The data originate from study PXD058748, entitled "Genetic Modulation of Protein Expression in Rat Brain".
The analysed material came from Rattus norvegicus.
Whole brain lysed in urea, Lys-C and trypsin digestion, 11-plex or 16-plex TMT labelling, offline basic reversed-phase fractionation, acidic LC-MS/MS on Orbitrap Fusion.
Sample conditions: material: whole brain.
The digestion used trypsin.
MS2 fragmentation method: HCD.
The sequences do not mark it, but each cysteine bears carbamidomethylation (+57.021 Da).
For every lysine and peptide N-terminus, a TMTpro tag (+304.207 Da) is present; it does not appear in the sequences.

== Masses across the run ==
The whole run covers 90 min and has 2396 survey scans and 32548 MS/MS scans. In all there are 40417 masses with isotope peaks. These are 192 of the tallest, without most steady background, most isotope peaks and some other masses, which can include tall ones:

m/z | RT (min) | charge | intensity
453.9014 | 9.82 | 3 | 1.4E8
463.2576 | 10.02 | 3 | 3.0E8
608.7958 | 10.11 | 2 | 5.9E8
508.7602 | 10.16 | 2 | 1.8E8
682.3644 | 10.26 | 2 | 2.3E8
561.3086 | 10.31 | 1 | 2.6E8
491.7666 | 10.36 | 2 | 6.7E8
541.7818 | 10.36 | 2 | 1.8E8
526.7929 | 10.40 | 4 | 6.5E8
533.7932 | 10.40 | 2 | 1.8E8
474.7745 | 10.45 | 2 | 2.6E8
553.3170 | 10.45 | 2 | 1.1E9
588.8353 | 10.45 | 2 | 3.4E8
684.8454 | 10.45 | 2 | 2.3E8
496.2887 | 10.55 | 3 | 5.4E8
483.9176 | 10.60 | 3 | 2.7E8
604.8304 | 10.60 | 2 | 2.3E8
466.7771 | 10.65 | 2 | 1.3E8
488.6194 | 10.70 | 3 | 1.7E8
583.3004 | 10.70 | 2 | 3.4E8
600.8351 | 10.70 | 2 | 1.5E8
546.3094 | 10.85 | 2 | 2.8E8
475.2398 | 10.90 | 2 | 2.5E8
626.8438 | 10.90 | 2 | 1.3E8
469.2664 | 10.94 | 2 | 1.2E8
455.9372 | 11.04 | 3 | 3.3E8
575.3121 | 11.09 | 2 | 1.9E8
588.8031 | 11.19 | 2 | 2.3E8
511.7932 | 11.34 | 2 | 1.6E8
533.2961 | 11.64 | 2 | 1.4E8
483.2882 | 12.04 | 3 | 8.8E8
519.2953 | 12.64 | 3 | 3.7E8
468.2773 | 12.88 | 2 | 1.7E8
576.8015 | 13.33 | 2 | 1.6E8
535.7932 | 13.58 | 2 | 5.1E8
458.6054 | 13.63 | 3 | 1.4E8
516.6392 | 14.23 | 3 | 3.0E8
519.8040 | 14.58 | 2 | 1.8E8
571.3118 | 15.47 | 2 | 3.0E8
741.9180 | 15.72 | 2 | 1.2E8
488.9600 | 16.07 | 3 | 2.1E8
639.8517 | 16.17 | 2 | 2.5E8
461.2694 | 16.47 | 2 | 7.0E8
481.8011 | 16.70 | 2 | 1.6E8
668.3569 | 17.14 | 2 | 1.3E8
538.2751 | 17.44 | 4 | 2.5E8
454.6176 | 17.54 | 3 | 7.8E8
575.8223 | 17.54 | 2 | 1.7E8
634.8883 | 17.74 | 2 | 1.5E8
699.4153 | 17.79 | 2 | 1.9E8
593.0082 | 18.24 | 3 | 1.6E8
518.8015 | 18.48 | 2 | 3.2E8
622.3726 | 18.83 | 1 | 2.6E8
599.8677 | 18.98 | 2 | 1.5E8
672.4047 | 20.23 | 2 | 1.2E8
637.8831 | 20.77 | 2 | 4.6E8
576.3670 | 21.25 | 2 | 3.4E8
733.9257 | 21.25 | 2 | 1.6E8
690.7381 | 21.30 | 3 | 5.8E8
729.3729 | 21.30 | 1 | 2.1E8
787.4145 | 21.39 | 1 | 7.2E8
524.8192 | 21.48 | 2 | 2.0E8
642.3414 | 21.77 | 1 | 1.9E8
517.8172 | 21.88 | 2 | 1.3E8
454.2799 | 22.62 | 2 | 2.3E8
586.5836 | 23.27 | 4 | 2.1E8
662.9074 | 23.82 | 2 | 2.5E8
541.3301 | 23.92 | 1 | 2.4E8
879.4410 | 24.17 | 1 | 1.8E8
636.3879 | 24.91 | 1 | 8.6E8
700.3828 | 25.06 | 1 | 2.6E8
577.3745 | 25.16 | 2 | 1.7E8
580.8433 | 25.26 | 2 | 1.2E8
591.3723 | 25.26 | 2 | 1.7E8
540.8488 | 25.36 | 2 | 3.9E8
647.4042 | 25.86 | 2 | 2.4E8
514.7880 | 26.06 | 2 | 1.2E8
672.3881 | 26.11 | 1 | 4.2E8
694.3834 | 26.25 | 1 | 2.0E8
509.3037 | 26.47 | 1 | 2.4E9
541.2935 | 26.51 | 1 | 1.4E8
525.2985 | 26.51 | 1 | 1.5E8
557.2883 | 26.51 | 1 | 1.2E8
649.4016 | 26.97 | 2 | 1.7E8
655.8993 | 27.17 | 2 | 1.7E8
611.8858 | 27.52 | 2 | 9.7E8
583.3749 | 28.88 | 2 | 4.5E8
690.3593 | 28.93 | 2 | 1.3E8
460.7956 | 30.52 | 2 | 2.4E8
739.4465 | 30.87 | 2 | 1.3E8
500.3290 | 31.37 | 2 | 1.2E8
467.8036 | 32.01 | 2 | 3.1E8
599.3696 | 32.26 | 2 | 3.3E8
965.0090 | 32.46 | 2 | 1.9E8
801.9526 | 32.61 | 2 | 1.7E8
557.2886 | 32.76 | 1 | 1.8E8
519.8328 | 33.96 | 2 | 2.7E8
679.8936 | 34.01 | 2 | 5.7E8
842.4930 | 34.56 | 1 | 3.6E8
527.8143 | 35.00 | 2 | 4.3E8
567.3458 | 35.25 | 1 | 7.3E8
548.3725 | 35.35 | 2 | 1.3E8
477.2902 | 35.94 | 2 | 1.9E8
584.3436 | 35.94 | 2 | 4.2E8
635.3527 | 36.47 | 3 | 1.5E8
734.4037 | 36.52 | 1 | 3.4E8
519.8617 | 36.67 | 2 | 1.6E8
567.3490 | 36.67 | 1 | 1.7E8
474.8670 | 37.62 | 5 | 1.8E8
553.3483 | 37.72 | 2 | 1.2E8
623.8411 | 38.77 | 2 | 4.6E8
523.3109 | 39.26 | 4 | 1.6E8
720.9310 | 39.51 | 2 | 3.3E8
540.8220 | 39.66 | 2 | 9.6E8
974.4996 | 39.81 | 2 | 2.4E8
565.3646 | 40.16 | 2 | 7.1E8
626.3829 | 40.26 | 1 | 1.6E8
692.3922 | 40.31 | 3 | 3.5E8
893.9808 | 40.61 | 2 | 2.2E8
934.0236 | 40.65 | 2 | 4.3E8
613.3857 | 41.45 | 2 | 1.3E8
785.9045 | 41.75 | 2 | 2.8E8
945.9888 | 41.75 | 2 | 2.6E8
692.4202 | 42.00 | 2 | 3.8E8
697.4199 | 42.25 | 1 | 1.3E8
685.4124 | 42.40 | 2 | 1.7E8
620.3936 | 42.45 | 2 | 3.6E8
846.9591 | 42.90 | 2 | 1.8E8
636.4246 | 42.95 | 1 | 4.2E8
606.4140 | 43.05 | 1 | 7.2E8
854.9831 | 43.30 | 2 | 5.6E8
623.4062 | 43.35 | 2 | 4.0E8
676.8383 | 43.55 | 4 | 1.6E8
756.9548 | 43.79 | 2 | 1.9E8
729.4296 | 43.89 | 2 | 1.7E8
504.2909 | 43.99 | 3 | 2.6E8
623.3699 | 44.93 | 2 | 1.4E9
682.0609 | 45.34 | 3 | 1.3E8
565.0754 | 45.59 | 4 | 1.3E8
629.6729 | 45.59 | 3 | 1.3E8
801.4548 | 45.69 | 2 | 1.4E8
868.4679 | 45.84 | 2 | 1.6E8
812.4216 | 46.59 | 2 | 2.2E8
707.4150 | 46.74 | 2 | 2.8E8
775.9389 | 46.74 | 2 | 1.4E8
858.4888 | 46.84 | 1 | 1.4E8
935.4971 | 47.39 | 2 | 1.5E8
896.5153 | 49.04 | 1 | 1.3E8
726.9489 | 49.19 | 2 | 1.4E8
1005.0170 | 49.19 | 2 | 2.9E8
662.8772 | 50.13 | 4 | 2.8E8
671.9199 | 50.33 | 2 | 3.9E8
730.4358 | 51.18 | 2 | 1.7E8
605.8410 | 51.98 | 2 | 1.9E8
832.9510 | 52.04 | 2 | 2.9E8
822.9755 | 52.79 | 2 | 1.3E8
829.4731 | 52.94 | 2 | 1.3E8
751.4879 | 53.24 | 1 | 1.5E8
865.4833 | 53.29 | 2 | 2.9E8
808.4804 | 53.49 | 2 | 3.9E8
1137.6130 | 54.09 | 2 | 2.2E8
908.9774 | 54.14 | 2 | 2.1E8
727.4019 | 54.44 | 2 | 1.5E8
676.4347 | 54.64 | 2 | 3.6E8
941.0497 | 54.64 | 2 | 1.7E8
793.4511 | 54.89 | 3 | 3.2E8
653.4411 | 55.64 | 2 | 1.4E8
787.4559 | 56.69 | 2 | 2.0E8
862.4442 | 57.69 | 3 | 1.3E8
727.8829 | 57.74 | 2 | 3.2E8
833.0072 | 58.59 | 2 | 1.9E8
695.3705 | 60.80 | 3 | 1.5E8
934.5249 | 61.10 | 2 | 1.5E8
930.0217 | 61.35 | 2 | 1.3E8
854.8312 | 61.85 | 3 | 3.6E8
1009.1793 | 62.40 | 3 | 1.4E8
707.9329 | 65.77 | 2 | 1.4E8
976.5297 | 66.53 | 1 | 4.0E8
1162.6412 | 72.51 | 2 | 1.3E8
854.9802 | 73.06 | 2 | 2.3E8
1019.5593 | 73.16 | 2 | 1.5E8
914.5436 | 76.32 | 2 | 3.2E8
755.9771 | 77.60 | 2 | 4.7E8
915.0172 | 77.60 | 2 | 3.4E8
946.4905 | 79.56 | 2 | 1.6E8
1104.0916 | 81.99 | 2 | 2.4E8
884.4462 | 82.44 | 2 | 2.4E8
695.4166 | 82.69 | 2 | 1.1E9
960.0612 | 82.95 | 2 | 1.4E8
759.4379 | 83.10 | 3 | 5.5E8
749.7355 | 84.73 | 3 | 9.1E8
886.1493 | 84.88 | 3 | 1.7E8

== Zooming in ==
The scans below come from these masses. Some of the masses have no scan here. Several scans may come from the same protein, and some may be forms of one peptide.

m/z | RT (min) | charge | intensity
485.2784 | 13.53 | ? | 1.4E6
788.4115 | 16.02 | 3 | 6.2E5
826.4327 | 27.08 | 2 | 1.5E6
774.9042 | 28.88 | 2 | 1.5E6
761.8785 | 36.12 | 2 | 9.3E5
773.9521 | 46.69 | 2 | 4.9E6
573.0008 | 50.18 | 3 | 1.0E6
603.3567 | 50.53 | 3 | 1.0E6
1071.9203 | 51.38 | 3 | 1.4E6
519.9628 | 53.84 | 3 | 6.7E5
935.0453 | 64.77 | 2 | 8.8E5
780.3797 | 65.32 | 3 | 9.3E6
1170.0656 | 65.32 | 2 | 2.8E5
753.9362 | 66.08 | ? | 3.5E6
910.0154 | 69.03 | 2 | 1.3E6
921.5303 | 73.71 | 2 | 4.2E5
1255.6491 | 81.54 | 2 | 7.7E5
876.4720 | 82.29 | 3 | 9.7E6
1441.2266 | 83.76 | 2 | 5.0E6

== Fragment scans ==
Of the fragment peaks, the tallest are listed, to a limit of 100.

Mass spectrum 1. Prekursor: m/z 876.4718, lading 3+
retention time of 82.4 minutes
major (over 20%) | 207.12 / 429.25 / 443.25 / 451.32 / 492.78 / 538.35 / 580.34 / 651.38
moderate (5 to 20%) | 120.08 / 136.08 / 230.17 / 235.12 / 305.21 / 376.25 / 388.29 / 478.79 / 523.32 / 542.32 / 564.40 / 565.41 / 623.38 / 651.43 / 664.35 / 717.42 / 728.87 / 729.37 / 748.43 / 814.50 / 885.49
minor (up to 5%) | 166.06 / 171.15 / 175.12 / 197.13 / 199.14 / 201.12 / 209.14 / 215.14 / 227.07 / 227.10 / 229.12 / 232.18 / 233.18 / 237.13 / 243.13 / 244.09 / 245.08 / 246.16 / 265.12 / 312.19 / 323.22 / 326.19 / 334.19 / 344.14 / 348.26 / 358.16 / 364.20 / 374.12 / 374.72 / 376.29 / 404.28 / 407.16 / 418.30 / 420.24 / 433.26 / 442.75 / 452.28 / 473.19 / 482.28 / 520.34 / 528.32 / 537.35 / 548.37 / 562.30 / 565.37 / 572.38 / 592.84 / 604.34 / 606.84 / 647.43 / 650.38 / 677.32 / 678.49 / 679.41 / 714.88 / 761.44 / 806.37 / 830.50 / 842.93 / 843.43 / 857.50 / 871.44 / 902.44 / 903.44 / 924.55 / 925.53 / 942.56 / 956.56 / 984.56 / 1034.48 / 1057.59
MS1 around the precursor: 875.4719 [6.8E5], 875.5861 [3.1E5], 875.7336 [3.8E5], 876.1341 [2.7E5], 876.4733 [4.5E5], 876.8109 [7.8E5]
Hits:
- AFGAPHVVEDEIDQYLSK picked at isotope +1 (prob. 0.90)
Source protein: Nuclear protein localization protein 4 homolog (Nploc4, Q9ES54)
Ions assigned:
m/z 120.08: Imm-F
m/z 136.08: Imm-Y
m/z 171.15: int VV-CO
m/z 199.14: int VV
m/z 201.12: int LS
m/z 207.12: int PH-CO
m/z 209.14: int HV-CO
m/z 215.14: int EI-CO
m/z 227.07: int ED-H2O
m/z 229.12: int VE
m/z 235.12: int PH
m/z 237.13: int HV
m/z 243.13: int EI
m/z 244.09: int DQ
m/z 245.08: int ED
m/z 305.21: intact tag
m/z 334.19: int PHV
m/z 344.14: int VED
m/z 348.26: a1
m/z 358.16: int DEI
m/z 374.12: int EDE
m/z 376.25: b1
m/z 407.16: int DQY
m/z 433.26: int PHVV
m/z 443.25: b6++
m/z 451.32: y1
m/z 473.19: int VEDE
m/z 492.78: b7++
m/z 520.34: y2-H2O
m/z 523.32: b2
m/z 538.35: y2
m/z 542.32: b8++
m/z 562.30: int PHVVE
m/z 580.34: b3
m/z 606.84: b9++
m/z 623.38: a4
m/z 651.38: b4
m/z 651.43: y3
m/z 664.35: b10++
m/z 677.32: int PHVVED
m/z 728.87: b11++
m/z 729.37: b11++ isotope
m/z 748.43: b5
m/z 814.50: y4
m/z 842.93: b13++
m/z 843.43: b13++ isotope
m/z 857.50: a6
m/z 885.49: b6
m/z 924.55: y5-H2O
m/z 925.53: y5-NH3
m/z 942.56: y5
m/z 956.56: a7
m/z 984.56: b7
m/z 1057.59: y6

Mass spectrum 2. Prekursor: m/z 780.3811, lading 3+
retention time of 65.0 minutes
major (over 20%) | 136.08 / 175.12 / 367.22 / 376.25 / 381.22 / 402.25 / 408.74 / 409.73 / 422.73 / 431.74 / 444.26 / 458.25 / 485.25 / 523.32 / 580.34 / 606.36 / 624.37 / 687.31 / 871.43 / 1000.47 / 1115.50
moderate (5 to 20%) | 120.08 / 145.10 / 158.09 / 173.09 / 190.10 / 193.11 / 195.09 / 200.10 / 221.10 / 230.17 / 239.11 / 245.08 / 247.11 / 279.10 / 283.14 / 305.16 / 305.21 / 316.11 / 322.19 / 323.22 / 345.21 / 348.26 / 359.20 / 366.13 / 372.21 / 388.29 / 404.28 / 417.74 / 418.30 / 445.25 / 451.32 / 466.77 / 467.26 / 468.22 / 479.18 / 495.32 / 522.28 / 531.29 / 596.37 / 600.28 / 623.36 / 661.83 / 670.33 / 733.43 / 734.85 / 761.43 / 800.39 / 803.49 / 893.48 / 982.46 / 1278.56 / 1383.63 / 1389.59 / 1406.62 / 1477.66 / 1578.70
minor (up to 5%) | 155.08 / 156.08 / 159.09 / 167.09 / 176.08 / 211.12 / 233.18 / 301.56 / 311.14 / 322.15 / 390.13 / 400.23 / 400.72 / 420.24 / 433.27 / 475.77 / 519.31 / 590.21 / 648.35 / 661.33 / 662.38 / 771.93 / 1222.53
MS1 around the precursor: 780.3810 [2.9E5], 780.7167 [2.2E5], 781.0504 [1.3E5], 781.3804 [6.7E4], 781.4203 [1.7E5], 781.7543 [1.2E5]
Hits:
- AFTHTAQYDEAISDYFR (prob. 0.99)
Source protein: Bifunctional purine biosynthesis protein ATIC (Atic, O35567)
Ions assigned:
m/z 120.08: Imm-F
m/z 136.08: Imm-Y
m/z 145.10: int TA-CO
m/z 155.08: int TA-H2O
m/z 158.09: y1-NH3
m/z 173.09: int TA
m/z 175.12: y1
m/z 200.10: int AQ
m/z 211.12: int TH-CO
m/z 221.10: int TH-H2O
m/z 239.11: int TH
m/z 245.08: int DE
m/z 279.10: int YD
m/z 283.14: int YF-CO
m/z 305.16: y2-NH3
m/z 305.21: intact tag
m/z 311.14: int YF
m/z 316.11: int DEA
m/z 322.19: y2
m/z 348.26: a1
m/z 366.13: int SDY
m/z 372.21: b4-H2O++
m/z 376.25: b1
m/z 381.22: b4++
m/z 422.73: b5-H2O++
m/z 431.74: b5++
m/z 458.25: b6-H2O++
m/z 467.26: b6++
m/z 468.22: y3-NH3
m/z 479.18: int YDEA
m/z 485.25: y3
m/z 495.32: a2
m/z 522.28: b7-H2O++
m/z 523.32: b2
m/z 531.29: b7++
m/z 596.37: a3
m/z 600.28: y4
m/z 606.36: b3-H2O
m/z 624.37: b3
m/z 661.33: b9-H2O++
m/z 661.83: b9-NH3++
m/z 670.33: b9++
m/z 687.31: y5
m/z 733.43: a4
m/z 734.85: b10++
m/z 761.43: b4
m/z 800.39: y6
m/z 871.43: y7
m/z 1000.47: y8
m/z 1115.50: y9
m/z 1278.56: y10
m/z 1389.59: y11-NH3
m/z 1406.62: y11
m/z 1477.66: y12
m/z 1578.70: y13

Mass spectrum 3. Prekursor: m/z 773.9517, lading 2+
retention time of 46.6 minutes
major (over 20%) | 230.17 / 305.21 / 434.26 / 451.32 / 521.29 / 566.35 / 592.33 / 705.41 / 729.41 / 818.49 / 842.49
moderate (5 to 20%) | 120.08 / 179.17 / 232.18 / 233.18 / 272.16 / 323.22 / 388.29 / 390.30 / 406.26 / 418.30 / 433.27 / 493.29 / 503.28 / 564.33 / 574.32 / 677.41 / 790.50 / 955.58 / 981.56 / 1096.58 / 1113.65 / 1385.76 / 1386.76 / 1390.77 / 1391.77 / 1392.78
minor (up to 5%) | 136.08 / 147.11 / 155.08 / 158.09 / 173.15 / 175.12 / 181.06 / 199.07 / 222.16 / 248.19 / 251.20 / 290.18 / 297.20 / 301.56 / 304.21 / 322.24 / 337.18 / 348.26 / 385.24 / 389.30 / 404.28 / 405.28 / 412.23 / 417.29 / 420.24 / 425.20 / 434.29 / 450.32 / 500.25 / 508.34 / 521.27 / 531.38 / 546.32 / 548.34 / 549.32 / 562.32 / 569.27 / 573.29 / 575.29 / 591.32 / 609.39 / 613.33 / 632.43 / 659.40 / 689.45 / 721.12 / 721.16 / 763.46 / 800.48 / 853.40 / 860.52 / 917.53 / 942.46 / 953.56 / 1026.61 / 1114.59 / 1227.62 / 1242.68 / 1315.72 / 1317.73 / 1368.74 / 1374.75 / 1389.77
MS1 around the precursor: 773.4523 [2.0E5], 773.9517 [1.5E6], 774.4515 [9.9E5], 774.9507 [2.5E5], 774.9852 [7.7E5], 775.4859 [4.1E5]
Hits:
- ESALLYDK (prob. 0.99)
Source protein: Endoplasmic reticulum aminopeptidase 1 (Erap1, Q9JJ22)
Ions assigned:
m/z 136.08: Imm-Y
m/z 272.16: int SAL
m/z 305.21: intact tag
m/z 385.24: int SALL
m/z 406.26: a1
m/z 434.26: b1
m/z 434.29: y1-NH3
m/z 451.32: y1
m/z 493.29: a2
m/z 503.28: b2-H2O
m/z 521.29: b2
m/z 548.34: y2-H2O
m/z 549.32: y2-NH3
m/z 564.33: a3
m/z 566.35: y2
m/z 574.32: b3-H2O
m/z 592.33: b3
m/z 677.41: a4
m/z 705.41: b4
m/z 729.41: y3
m/z 790.50: a5
m/z 800.48: b5-H2O
m/z 818.49: b5
m/z 842.49: y4
m/z 953.56: a6
m/z 955.58: y5
m/z 981.56: b6
m/z 1026.61: y6
m/z 1096.58: b7
m/z 1113.65: y7

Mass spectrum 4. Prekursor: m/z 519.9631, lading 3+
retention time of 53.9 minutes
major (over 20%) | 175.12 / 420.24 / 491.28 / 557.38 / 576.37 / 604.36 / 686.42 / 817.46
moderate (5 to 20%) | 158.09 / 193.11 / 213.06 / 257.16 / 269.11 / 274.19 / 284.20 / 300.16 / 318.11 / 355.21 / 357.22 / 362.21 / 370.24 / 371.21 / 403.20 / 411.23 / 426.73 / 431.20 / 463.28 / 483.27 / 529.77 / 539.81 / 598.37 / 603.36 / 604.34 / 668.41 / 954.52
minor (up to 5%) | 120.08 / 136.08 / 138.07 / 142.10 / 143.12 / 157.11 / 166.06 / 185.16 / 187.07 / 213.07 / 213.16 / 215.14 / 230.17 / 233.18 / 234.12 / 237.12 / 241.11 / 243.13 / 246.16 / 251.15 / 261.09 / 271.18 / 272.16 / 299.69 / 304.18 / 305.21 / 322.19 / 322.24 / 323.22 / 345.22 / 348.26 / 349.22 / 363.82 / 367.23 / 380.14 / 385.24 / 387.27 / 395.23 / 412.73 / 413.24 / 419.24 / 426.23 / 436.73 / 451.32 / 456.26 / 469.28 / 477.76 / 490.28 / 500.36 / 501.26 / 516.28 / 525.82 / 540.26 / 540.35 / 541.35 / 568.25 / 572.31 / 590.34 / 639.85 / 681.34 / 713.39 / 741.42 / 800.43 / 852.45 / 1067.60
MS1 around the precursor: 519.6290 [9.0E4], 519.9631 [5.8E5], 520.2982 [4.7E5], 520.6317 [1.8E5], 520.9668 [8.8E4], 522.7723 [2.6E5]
Hits:
- DALHMEGLIVR (prob. 0.99)
Source protein: Protein fem-1 homolog B (Fem1b, P0C6P7)
Ions assigned:
m/z 157.11: y1-H2O
m/z 158.09: y1-NH3
m/z 175.12: y1
m/z 185.16: int IV-CO
m/z 187.07: int EG
m/z 213.16: int IV
m/z 241.11: int HM-CO
m/z 251.15: int LH
m/z 257.16: y2-NH3
m/z 261.09: int ME
m/z 269.11: int HM
m/z 274.19: y2
m/z 284.20: int GLI
m/z 300.16: int EGL
m/z 305.21: intact tag
m/z 318.11: int MEG
m/z 322.19: int ALH
m/z 362.21: b4-H2O++
m/z 370.24: y3-NH3
m/z 371.21: b4++
m/z 387.27: y3
m/z 413.24: int EGLI
m/z 420.24: b1
m/z 431.20: int MEGL
m/z 436.73: b5++
m/z 463.28: a2
m/z 477.76: y8++
m/z 491.28: b2
m/z 500.36: y4
m/z 501.26: b6++
m/z 529.77: b7++
m/z 540.35: y5-NH3
m/z 557.38: y5
m/z 576.37: a3
m/z 604.36: b3
m/z 668.41: y6-H2O
m/z 686.42: y6
m/z 741.42: b4
m/z 800.43: y7-NH3
m/z 817.46: y7
m/z 954.52: y8
m/z 1067.60: y9

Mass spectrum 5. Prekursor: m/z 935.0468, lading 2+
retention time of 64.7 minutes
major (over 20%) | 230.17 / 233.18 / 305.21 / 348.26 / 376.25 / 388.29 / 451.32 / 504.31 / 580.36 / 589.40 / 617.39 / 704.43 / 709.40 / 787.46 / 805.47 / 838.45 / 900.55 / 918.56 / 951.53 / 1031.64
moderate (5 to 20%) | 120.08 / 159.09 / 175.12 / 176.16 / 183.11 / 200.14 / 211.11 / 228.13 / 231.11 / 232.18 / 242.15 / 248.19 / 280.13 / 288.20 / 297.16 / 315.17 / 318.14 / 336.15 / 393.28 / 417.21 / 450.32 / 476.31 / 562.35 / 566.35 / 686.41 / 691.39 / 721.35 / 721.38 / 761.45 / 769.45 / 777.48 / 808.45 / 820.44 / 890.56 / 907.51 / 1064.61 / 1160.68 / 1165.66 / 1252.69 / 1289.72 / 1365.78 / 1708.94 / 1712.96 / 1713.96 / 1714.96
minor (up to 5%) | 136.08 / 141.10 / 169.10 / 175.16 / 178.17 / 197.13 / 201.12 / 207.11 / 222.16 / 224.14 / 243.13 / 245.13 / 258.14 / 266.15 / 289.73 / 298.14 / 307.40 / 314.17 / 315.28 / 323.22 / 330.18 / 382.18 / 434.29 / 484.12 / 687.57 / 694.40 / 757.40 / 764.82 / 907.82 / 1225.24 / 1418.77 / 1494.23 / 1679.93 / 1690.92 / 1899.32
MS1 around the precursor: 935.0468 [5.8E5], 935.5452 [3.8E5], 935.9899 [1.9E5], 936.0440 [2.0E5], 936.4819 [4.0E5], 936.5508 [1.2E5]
Hits:
- AQLSTILEEEK (prob. 0.99)
Source protein: Focal adhesion kinase 1 (Ptk2, O35346)
Ions assigned:
m/z 183.11: int LS-H2O
m/z 201.12: int LS
m/z 242.15: int QL
m/z 243.13: int LE
m/z 305.21: intact tag
m/z 348.26: a1
m/z 376.25: b1
m/z 434.29: y1-NH3
m/z 451.32: y1
m/z 476.31: a2
m/z 504.31: b2
m/z 562.35: y2-H2O
m/z 580.36: y2
m/z 589.40: a3
m/z 617.39: b3
m/z 686.41: b4-H2O
m/z 691.39: y3-H2O
m/z 704.43: b4
m/z 709.40: y3
m/z 777.48: a5
m/z 787.46: b5-H2O
m/z 805.47: b5
m/z 820.44: y4-H2O
m/z 838.45: y4
m/z 890.56: a6
m/z 900.55: b6-H2O
m/z 918.56: b6
m/z 951.53: y5
m/z 1031.64: b7
m/z 1064.61: y6
m/z 1160.68: b8
m/z 1165.66: y7
m/z 1252.69: y8
m/z 1289.72: b9
m/z 1365.78: y9
m/z 1418.77: b10

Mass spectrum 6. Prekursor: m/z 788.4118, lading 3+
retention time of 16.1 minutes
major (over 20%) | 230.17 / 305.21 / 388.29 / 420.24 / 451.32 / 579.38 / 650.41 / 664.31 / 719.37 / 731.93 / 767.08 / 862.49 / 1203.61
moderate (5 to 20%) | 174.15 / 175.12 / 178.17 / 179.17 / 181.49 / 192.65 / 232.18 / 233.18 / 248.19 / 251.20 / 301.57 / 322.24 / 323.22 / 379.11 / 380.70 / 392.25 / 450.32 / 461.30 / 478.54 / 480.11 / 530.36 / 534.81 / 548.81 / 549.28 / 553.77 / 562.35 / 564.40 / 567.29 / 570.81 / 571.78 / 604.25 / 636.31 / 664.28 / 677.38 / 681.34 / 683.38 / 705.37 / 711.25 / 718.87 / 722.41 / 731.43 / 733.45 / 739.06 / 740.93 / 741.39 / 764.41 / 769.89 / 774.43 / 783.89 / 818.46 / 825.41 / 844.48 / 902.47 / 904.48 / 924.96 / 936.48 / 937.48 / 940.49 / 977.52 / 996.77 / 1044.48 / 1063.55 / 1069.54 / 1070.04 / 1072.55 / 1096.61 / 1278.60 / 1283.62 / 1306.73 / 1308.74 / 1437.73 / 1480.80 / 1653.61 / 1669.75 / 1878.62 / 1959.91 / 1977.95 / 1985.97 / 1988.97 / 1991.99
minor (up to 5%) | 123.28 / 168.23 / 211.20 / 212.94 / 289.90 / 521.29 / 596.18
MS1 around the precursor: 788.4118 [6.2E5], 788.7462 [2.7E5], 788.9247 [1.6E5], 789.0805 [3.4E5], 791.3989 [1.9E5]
Hits:
- DEDKPEDEM[+15.9949]AQK (prob. 0.99)
Source protein: Calmodulin regulated spectrin-associated protein family, member 3 (Camsap3, A0A8I6AHT4)
Ions assigned:
m/z 305.21: intact tag
m/z 392.25: a1
m/z 420.24: b1
m/z 451.32: y1
m/z 521.29: a2
m/z 548.81: b4++
m/z 549.28: b2
m/z 562.35: y2-NH3
m/z 579.38: y2
m/z 636.31: a3
m/z 650.41: y3
m/z 664.31: b3
m/z 677.38: int EDK
m/z 719.37: b7++
m/z 733.45: y4-CH4SO
m/z 767.08: precursor-CH4SO+++
m/z 774.43: int EDKP
m/z 783.89: b8++
m/z 862.49: y5-CH4SO
m/z 977.52: y6-CH4SO
m/z 1096.61: b4
m/z 1203.61: y8-CH4SO
m/z 1437.73: b7

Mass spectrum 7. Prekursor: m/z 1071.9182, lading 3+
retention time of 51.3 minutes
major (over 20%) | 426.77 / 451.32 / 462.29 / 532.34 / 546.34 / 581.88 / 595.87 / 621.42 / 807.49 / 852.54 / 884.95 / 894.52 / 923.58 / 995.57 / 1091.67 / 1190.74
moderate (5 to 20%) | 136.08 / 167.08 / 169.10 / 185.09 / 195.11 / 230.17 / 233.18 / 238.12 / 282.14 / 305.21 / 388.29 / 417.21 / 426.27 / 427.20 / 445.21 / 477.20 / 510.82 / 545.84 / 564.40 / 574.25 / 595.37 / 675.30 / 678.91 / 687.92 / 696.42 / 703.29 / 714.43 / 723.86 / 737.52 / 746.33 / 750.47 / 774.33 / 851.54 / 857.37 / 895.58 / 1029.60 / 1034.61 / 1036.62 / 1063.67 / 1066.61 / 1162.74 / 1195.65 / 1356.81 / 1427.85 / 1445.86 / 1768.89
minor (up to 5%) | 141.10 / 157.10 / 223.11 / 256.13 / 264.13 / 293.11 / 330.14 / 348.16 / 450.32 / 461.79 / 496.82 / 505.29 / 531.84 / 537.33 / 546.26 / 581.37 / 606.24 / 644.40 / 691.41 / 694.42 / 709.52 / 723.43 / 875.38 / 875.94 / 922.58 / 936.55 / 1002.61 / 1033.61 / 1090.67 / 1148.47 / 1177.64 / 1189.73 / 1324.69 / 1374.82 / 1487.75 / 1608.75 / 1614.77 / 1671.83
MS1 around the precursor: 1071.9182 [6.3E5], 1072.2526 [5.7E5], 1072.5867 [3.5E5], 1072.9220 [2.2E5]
Hits:
- KDAPAVPSAPPSYEEATSGEGLK (prob. 0.99)
Source protein: Protein lifeguard 2 (Faim2, O88407)
Ions assigned:
m/z 136.08: Imm-Y
m/z 141.10: int AP-CO
m/z 157.10: int PS-CO
m/z 167.08: int PS-H2O
m/z 169.10: int AP
m/z 185.09: int PS
m/z 195.11: int PP
m/z 238.12: int PSA-H2O
m/z 256.13: int PSA
m/z 264.13: int PPS-H2O
m/z 282.14: int PPS
m/z 293.11: int YE
m/z 305.21: intact tag
m/z 330.14: int PSY-H2O
m/z 348.16: int PSY
m/z 426.77: b2++
m/z 445.21: int PPSY
m/z 451.32: y1
m/z 462.29: b3++
m/z 477.20: int PSYE
m/z 510.82: b4++
m/z 537.33: b5-H2O++
m/z 546.34: b5++
m/z 564.40: y2
m/z 574.25: int PPSYE
m/z 595.87: b6++
m/z 606.24: int PSYEE
m/z 621.42: y3
m/z 644.40: b7++
m/z 678.91: b8-H2O++
m/z 687.92: b8++
m/z 703.29: int PPSYEE
m/z 709.52: a1
m/z 714.43: b9-H2O++
m/z 723.43: b9++
m/z 737.52: b1
m/z 750.47: y4
m/z 807.49: y5
m/z 852.54: b2
m/z 875.94: y14-H2O++
m/z 884.95: y14++
m/z 894.52: y6
m/z 895.58: a3
m/z 923.58: b3
m/z 995.57: y7
m/z 1063.67: a5
m/z 1066.61: y8
m/z 1091.67: b5
m/z 1162.74: a6
m/z 1177.64: y9-H2O
m/z 1190.74: b6
m/z 1195.65: y9
m/z 1324.69: y10
m/z 1356.81: b8-H2O
m/z 1374.82: b8
m/z 1427.85: b9-H2O
m/z 1445.86: b9
m/z 1487.75: y11
m/z 1671.83: y13
m/z 1768.89: y14

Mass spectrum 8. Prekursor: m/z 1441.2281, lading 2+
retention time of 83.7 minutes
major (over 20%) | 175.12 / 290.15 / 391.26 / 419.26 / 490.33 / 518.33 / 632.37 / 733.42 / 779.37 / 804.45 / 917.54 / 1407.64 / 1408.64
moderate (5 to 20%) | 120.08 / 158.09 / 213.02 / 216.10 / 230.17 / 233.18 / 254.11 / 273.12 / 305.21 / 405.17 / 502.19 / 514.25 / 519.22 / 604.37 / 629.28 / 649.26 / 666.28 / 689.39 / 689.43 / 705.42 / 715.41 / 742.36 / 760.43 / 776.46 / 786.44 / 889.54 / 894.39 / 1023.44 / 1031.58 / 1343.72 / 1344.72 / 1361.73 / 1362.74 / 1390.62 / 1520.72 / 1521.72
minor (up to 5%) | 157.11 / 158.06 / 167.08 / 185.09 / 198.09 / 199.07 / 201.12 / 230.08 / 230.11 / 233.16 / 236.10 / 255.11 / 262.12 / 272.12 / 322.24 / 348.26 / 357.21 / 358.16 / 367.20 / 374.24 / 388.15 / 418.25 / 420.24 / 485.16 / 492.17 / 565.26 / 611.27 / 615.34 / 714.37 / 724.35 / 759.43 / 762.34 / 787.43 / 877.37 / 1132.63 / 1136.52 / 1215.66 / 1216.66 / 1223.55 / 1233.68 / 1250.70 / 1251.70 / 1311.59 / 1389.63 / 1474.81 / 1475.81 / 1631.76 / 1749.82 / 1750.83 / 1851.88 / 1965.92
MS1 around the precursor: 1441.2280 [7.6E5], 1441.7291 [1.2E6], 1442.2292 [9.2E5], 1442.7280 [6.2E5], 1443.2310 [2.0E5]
Hits:
- NVNTALNTTQIPSSIEDIFNDDR (prob. 0.99)
Source protein: NEDD8-activating enzyme E1 regulatory subunit (Nae1, Q9Z1A5)
Ions assigned:
m/z 120.08: Imm-F
m/z 157.11: y1-H2O
m/z 158.09: y1-NH3
m/z 167.08: int PS-H2O
m/z 175.12: y1
m/z 185.09: int PS
m/z 198.09: int NT-H2O
m/z 201.12: int SI
m/z 216.10: int NT
m/z 230.08: int ND
m/z 230.11: int TQ
m/z 254.11: int PSS-H2O
m/z 262.12: int FN
m/z 272.12: int PSS
m/z 273.12: y2-NH3
m/z 290.15: y2
m/z 305.21: intact tag
m/z 358.16: int IED
m/z 388.15: y3-NH3
m/z 391.26: a1
m/z 405.17: y3
m/z 419.26: b1
m/z 490.33: a2
m/z 492.17: int FNDD
m/z 502.19: y4-NH3
m/z 514.25: int PSSIE
m/z 518.33: b2
m/z 519.22: y4
m/z 604.37: a3
m/z 615.34: b3-NH3
m/z 629.28: int PSSIED
m/z 632.37: b3
m/z 649.26: y5-NH3
m/z 666.28: y5
m/z 705.42: a4
m/z 715.41: b4-H2O
m/z 733.42: b4
m/z 762.34: y6-NH3
m/z 776.46: a5
m/z 779.37: y6
m/z 786.44: b5-H2O
m/z 787.43: b5-NH3
m/z 804.45: b5
m/z 877.37: y7-NH3
m/z 889.54: a6
m/z 894.39: y7
m/z 917.54: b6
m/z 1023.44: y8
m/z 1031.58: b7
m/z 1132.63: b8
m/z 1136.52: y9
m/z 1215.66: b9-H2O
m/z 1216.66: b9-H2O isotope
m/z 1223.55: y10
m/z 1233.68: b9
m/z 1343.72: b10-H2O
m/z 1344.72: b10-NH3
m/z 1361.73: b10
m/z 1362.74: b10 isotope
m/z 1389.63: y12-H2O
m/z 1390.62: y12-NH3
m/z 1407.64: y12
m/z 1408.64: y12 isotope
m/z 1474.81: b11
m/z 1475.81: b11 isotope
m/z 1520.72: y13
m/z 1521.72: y13 isotope
m/z 1631.76: y14-NH3
m/z 1749.82: y15
m/z 1750.83: y15 isotope

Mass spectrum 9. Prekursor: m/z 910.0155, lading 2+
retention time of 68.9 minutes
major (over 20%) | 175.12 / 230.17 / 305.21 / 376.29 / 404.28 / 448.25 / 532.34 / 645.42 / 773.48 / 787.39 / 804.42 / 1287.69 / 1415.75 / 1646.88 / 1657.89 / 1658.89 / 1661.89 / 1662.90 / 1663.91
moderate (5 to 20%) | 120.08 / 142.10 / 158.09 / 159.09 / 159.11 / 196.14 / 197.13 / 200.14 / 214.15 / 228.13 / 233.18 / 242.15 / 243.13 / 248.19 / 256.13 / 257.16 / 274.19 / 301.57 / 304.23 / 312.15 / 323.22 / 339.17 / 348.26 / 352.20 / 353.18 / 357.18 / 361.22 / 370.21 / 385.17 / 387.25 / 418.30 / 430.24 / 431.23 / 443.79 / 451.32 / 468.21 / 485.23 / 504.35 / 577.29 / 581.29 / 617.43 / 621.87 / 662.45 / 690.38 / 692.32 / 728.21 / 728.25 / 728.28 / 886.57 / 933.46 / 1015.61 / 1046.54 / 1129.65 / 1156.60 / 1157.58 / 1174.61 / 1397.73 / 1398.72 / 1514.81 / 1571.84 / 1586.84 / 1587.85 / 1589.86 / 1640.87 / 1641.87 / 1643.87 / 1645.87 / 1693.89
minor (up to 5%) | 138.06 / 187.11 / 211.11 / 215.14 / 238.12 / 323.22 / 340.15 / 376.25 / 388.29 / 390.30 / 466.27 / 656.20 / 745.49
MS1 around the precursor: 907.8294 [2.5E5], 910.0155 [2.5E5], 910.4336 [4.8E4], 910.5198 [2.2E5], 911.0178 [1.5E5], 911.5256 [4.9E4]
Hits:
- VQIQLENLESSVR (prob. 0.99)
Source protein: Plexin-B1 (Plxnb1, D3ZDX5)
Ions assigned:
m/z 158.09: y1-NH3
m/z 159.11: int SV-CO
m/z 175.12: y1
m/z 187.11: int SV
m/z 200.14: int NL-CO
m/z 214.15: int QI-CO
m/z 215.14: int LE-CO
m/z 228.13: int NL
m/z 242.15: int QI
m/z 243.13: int LE
m/z 257.16: y2-NH3
m/z 274.19: y2
m/z 305.21: intact tag
m/z 339.17: int LEN-H2O
m/z 357.18: int LEN
m/z 361.22: y3
m/z 370.21: int QIQ
m/z 376.29: a1
m/z 404.28: b1
m/z 430.24: y4-H2O
m/z 431.23: y4-NH3
m/z 448.25: y4
m/z 485.23: int QLEN
m/z 504.35: a2
m/z 532.34: b2
m/z 577.29: y5
m/z 617.43: a3
m/z 645.42: b3
m/z 690.38: y6
m/z 745.49: a4
m/z 773.48: b4
m/z 787.39: y7-NH3
m/z 804.42: y7
m/z 886.57: b5
m/z 933.46: y8
m/z 1015.61: b6
m/z 1046.54: y9
m/z 1129.65: b7
m/z 1156.60: y10-H2O
m/z 1157.58: y10-NH3
m/z 1174.61: y10
m/z 1287.69: y11
m/z 1397.73: y12-H2O
m/z 1398.72: y12-NH3
m/z 1415.75: y12

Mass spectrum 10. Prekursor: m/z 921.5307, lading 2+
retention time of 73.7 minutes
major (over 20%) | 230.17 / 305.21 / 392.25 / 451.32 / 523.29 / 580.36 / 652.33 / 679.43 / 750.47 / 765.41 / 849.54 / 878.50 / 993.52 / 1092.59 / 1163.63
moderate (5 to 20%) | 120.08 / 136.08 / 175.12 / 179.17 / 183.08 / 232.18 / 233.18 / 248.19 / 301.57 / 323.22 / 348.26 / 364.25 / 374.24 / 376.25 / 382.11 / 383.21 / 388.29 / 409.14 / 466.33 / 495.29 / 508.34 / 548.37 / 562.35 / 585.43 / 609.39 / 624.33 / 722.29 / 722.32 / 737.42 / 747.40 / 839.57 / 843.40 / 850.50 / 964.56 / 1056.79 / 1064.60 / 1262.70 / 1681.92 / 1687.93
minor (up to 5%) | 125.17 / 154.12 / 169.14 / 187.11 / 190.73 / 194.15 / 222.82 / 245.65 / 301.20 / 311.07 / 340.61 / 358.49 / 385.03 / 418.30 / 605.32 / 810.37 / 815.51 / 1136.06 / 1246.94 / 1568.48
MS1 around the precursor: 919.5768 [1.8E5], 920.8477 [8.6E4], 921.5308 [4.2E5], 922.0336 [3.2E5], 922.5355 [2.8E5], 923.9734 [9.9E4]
Hits:
- SMELIDVAVEK (prob. 0.99)
Source protein: Potassium voltage-gated channel subfamily B member 2 (Kcnb2, Q63099)
Ions assigned:
m/z 305.21: intact tag
m/z 364.25: a1
m/z 392.25: b1
m/z 451.32: y1
m/z 495.29: a2
m/z 523.29: b2
m/z 562.35: y2-H2O
m/z 580.36: y2
m/z 624.33: a3
m/z 652.33: b3
m/z 679.43: y3
m/z 737.42: a4
m/z 747.40: b4-H2O
m/z 750.47: y4
m/z 765.41: b4
m/z 849.54: y5
m/z 850.50: a5
m/z 878.50: b5
m/z 964.56: y6
m/z 993.52: b6
m/z 1064.60: a7
m/z 1092.59: b7
m/z 1163.63: b8
m/z 1262.70: b9

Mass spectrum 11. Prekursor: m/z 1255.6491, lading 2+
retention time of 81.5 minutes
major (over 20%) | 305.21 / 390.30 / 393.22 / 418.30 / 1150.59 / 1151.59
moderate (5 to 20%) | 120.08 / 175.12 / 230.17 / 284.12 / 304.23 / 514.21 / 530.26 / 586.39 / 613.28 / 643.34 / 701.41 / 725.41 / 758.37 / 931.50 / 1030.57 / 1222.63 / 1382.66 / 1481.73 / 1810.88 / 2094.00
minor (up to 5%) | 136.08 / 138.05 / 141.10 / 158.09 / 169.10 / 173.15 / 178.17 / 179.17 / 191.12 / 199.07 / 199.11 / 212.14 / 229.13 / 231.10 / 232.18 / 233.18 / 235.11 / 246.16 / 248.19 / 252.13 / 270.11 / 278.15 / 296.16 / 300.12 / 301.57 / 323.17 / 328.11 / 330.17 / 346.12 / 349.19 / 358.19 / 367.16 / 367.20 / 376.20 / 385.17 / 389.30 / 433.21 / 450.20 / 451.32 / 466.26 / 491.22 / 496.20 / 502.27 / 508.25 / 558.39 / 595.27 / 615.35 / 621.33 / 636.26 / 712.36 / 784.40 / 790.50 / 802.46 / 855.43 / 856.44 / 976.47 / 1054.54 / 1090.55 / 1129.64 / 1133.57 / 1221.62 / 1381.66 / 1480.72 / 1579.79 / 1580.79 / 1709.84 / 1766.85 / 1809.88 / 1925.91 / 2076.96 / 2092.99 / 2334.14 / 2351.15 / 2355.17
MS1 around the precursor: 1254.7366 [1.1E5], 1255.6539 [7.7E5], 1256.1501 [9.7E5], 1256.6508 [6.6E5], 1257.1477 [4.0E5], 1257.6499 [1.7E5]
Hits:
- LPADTEVVCAPPTAYIDFAR (prob. 0.99)
Source protein: Triosephosphate isomerase (Tpi1, P48500)
Ions assigned:
m/z 120.08: Imm-F
m/z 136.08: Imm-Y
m/z 141.10: int PA-CO
m/z 158.09: y1-NH3
m/z 169.10: int PA
m/z 175.12: y1
m/z 199.11: int PT
m/z 229.13: y2-NH3
m/z 231.10: int TE
m/z 235.11: int AY
m/z 246.16: y2
m/z 278.15: int PPT-H2O
m/z 284.12: int PAD
m/z 296.16: int PPT
m/z 305.21: intact tag
m/z 328.11: int DTE-H2O
m/z 330.17: int TEV
m/z 346.12: int DTE
m/z 367.20: int APPT
m/z 376.20: y3-NH3
m/z 385.17: int PADT
m/z 390.30: a1
m/z 393.22: y3
m/z 418.30: b1
m/z 433.21: int PTAY
m/z 491.22: y4-NH3
m/z 508.25: y4
m/z 514.21: int PADTE
m/z 530.26: int PPTAY
m/z 558.39: a3
m/z 586.39: b3
m/z 613.28: int PADTEV
m/z 621.33: y5
m/z 643.34: int PPTAYI
m/z 701.41: b4
m/z 784.40: y6
m/z 802.46: b5
m/z 855.43: y7
m/z 856.44: y7 isotope
m/z 931.50: b6
m/z 1030.57: b7
m/z 1129.64: b8
m/z 1133.57: y10-NH3
m/z 1150.59: y10
m/z 1151.59: y10 isotope
m/z 1221.62: y11
m/z 1222.63: y11 isotope
m/z 1381.66: y12
m/z 1382.66: y12 isotope
m/z 1480.72: y13
m/z 1579.79: y14
m/z 1580.79: y14 isotope
m/z 1809.88: y16
m/z 2092.99: y19

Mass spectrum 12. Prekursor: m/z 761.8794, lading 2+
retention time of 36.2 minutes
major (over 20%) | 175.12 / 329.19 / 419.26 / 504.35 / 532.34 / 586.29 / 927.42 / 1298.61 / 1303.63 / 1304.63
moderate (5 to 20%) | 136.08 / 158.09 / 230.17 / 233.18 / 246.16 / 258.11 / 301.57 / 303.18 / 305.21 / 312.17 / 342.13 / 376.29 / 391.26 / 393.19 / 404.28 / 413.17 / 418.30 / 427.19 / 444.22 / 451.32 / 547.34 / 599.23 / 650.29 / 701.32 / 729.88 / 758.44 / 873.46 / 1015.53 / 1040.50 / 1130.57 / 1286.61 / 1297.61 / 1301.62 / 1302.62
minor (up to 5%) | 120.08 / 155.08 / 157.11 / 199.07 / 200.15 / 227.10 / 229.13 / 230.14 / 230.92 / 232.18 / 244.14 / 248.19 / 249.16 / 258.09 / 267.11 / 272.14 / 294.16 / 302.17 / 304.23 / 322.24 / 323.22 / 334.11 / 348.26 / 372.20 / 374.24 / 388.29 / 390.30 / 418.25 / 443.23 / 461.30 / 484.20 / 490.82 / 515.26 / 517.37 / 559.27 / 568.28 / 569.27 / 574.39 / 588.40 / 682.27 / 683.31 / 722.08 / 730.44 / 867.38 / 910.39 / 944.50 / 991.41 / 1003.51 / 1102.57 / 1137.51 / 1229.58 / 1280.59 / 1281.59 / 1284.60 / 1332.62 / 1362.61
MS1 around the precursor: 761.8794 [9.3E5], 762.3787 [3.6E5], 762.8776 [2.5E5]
Hits:
- NIPEDAADM[+15.9949]AR (prob. 0.99)
Source protein: Bifunctional purine biosynthesis protein ATIC (Atic, O35567)
Ions assigned:
m/z 157.11: y1-H2O
m/z 158.09: y1-NH3
m/z 175.12: y1
m/z 229.13: y2-NH3
m/z 246.16: y2
m/z 258.11: int DAA
m/z 305.21: intact tag
m/z 329.19: y3-CH4SO
m/z 334.11: int ADM[+15.9949]
m/z 342.13: int PED
m/z 391.26: a1
m/z 393.19: y3
m/z 413.17: int PEDA
m/z 419.26: b1
m/z 444.22: y4-CH4SO
m/z 484.20: int PEDAA
m/z 504.35: a2
m/z 515.26: y5-CH4SO
m/z 532.34: b2
m/z 586.29: y6-CH4SO
m/z 599.23: int PEDAAD
m/z 650.29: y6
m/z 701.32: y7-CH4SO
m/z 729.88: precursor-CH4SO++
m/z 730.44: a4
m/z 758.44: b4
m/z 873.46: b5
m/z 927.42: y9-CH4SO
m/z 944.50: b6
m/z 991.41: y9
m/z 1015.53: b7
m/z 1040.50: y10-CH4SO
m/z 1102.57: a8
m/z 1130.57: b8

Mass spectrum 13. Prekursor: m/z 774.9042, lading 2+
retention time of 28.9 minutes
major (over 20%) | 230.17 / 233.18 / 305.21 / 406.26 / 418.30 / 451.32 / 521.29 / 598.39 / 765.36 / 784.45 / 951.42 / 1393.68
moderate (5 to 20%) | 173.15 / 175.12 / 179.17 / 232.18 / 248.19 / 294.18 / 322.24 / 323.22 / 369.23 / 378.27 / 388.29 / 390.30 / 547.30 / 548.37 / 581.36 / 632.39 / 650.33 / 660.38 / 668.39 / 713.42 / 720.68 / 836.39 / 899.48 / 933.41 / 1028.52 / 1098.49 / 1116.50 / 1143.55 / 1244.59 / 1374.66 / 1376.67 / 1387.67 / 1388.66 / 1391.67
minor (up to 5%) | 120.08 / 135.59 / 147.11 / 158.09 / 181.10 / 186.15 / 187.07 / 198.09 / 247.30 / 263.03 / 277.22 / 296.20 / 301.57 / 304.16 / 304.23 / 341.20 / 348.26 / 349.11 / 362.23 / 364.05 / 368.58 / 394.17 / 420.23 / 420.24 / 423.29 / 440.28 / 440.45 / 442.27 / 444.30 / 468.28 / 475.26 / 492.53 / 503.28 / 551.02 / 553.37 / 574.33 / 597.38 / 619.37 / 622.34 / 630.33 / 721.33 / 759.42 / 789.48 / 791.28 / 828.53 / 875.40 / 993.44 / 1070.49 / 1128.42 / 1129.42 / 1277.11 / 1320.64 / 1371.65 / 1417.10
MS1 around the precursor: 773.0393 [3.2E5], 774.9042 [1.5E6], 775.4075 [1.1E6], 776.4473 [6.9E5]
Hits:
- TDEDADFK (prob. 0.99)
Source protein: Intersectin 2 (Itsn2, A0A8I6A8K6)
Ions assigned:
m/z 120.08: Imm-F
m/z 187.07: int DA
m/z 305.21: intact tag
m/z 378.27: a1
m/z 406.26: b1
m/z 451.32: y1
m/z 503.28: b2-H2O
m/z 521.29: b2
m/z 581.36: y2-NH3
m/z 598.39: y2
m/z 622.34: a3
m/z 650.33: b3
m/z 713.42: y3
m/z 765.36: b4
m/z 784.45: y4
m/z 836.39: b5
m/z 899.48: y5
m/z 933.41: b6-H2O
m/z 951.42: b6
m/z 1028.52: y6
m/z 1070.49: a7
m/z 1098.49: b7
m/z 1143.55: y7

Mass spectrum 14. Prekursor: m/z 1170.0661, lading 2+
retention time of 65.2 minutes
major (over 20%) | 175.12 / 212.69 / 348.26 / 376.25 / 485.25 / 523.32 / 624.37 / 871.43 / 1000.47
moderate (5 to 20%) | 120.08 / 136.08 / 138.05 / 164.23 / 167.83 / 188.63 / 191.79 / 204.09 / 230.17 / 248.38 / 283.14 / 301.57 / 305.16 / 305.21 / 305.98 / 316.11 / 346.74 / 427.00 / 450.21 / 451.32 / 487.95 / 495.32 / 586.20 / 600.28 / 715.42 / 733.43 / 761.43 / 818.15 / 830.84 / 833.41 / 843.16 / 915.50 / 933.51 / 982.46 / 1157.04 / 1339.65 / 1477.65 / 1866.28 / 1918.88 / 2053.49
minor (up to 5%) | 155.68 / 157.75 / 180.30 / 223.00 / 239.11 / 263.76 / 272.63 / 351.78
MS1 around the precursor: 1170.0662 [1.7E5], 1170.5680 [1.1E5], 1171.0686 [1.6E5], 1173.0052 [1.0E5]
The same neutral mass as scan 2, in a different charge state and at about the same time. Recurring here: that scan's b3, b4, y1, y3, y4, y7, y8 and y12.
Hits:
- AFTHTAQYDEAISDYFR (prob. 0.99)
Source protein: Bifunctional purine biosynthesis protein ATIC (Atic, O35567)
Ions assigned:
m/z 120.08: Imm-F
m/z 136.08: Imm-Y
m/z 175.12: y1
m/z 239.11: int TH
m/z 305.16: y2-NH3
m/z 305.21: intact tag
m/z 316.11: int DEA
m/z 348.26: a1
m/z 376.25: b1
m/z 485.25: y3
m/z 495.32: a2
m/z 523.32: b2
m/z 600.28: y4
m/z 624.37: b3
m/z 733.43: a4
m/z 761.43: b4
m/z 871.43: y7
m/z 915.50: b6-H2O
m/z 933.51: b6
m/z 1000.47: y8
m/z 1339.65: b9
m/z 1477.65: y12

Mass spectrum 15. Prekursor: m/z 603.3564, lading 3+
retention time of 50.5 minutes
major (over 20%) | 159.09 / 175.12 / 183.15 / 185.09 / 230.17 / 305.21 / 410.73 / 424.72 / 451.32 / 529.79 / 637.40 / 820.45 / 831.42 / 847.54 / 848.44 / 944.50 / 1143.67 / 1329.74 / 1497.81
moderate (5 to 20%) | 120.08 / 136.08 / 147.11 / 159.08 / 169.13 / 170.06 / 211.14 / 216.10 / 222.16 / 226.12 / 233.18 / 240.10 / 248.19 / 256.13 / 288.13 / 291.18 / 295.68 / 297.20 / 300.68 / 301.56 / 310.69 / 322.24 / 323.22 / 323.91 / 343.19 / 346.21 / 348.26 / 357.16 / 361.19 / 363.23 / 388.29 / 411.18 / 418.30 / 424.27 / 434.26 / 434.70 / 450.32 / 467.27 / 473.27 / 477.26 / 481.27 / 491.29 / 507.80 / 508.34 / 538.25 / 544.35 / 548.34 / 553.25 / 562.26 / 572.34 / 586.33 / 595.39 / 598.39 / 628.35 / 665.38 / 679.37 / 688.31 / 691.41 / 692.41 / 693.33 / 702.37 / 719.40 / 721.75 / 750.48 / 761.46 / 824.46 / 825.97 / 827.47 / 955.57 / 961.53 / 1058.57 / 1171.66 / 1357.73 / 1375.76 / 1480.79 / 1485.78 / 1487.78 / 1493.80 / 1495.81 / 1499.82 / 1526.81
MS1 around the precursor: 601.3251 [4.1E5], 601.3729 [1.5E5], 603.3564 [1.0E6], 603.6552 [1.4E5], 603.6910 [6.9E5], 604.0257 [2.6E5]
Hits:
- EREELPIWK (prob. 0.99)
Source protein: Putative pre-mRNA-splicing factor ATP-dependent RNA helicase DHX32 (Dhx32, A6HX39)
Ions assigned:
m/z 159.09: Imm-W
m/z 295.68: b2++
m/z 305.21: intact tag
m/z 310.69: y2-NH3++
m/z 424.27: y4++
m/z 424.72: b4++
m/z 434.26: b1
m/z 451.32: y1
m/z 481.27: b5++
m/z 529.79: b6++
m/z 586.33: b7++
m/z 637.40: y2
m/z 679.37: b8++
m/z 691.41: a3
m/z 702.37: b3-NH3
m/z 719.40: b3
m/z 750.48: y3
m/z 820.45: a4
m/z 831.42: b4-NH3
m/z 847.54: y4
m/z 848.44: b4
m/z 944.50: b5-NH3
m/z 961.53: b5
m/z 1058.57: b6
m/z 1143.67: a7
m/z 1171.66: b7
m/z 1329.74: a8
m/z 1357.73: b8

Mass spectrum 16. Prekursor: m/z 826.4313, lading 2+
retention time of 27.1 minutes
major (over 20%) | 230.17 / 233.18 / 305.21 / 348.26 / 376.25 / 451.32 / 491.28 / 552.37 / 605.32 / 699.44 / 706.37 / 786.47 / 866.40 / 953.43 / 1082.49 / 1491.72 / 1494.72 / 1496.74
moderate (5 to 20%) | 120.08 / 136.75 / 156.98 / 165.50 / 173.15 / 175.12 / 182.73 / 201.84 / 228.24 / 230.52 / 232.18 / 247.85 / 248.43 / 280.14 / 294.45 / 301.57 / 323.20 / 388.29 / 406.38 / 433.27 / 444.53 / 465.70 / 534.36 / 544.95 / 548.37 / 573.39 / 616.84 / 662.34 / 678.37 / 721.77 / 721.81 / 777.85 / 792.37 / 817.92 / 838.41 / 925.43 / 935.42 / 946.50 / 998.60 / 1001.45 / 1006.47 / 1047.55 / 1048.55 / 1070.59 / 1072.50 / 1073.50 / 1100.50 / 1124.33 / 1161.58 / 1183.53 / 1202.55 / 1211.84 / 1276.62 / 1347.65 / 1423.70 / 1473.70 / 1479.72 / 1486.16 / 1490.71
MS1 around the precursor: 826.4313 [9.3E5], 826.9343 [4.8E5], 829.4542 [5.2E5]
Hits:
- ADNTCSFTK (prob. 0.99)
Source protein: DNA-binding protein SMUBP-2 (Ighmbp2, Q9EQN5)
Ions assigned:
m/z 120.08: Imm-F
m/z 305.21: intact tag
m/z 348.26: a1
m/z 376.25: b1
m/z 451.32: y1
m/z 491.28: b2
m/z 534.36: y2-H2O
m/z 552.37: y2
m/z 605.32: b3
m/z 678.37: a4
m/z 699.44: y3
m/z 706.37: b4
m/z 786.47: y4
m/z 817.92: precursor-NH3++
m/z 838.41: a5
m/z 866.40: b5
m/z 925.43: a6
m/z 935.42: b6-H2O
m/z 946.50: y5
m/z 953.43: b6
m/z 1047.55: y6
m/z 1048.55: y6 isotope
m/z 1072.50: a7
m/z 1073.50: a7 isotope
m/z 1082.49: b7-H2O
m/z 1100.50: b7
m/z 1161.58: y7
m/z 1183.53: b8-H2O
m/z 1276.62: y8

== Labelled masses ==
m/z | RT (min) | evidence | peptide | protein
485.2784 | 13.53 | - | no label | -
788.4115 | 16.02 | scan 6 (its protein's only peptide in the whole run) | DEDKPEDEM[+15.9949]AQK | Camsap3 (rests on one peptide)
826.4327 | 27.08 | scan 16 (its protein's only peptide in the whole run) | ADNTCSFTK | Ighmbp2 (rests on one peptide)
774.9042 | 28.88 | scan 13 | TDEDADFK | Itsn2
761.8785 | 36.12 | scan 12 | NIPEDAADM[+15.9949]AR | Atic
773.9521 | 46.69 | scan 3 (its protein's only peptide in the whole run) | ESALLYDK | Erap1 (rests on one peptide)
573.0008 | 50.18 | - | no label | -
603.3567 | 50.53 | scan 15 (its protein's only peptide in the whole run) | EREELPIWK | Dhx32 (rests on one peptide)
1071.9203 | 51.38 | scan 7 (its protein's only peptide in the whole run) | KDAPAVPSAPPSYEEATSGEGLK | Faim2 (rests on one peptide)
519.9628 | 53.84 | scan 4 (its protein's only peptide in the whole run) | DALHMEGLIVR | Fem1b (rests on one peptide)
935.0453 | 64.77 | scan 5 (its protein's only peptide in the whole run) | AQLSTILEEEK | Ptk2 (rests on one peptide)
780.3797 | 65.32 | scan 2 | AFTHTAQYDEAISDYFR | Atic
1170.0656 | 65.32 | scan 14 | AFTHTAQYDEAISDYFR | Atic
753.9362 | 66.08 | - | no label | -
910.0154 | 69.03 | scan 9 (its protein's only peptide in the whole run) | VQIQLENLESSVR | Plxnb1 (rests on one peptide)
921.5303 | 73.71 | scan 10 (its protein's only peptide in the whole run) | SMELIDVAVEK | Kcnb2 (rests on one peptide)
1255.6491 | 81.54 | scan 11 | LPADTEVVCAPPTAYIDFAR | Tpi1
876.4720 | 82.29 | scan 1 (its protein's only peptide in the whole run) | AFGAPHVVEDEIDQYLSK picked at isotope +1 | Nploc4 (rests on one peptide)
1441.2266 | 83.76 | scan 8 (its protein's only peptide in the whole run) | NVNTALNTTQIPSSIEDIFNDDR | Nae1 (rests on one peptide)

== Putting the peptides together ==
- Scans 2, 12 and 14: 2 peptides of Bifunctional purine biosynthesis protein ATIC (Atic, O35567). These scans cover residues 80-90 and 178-194 of its 592 residues.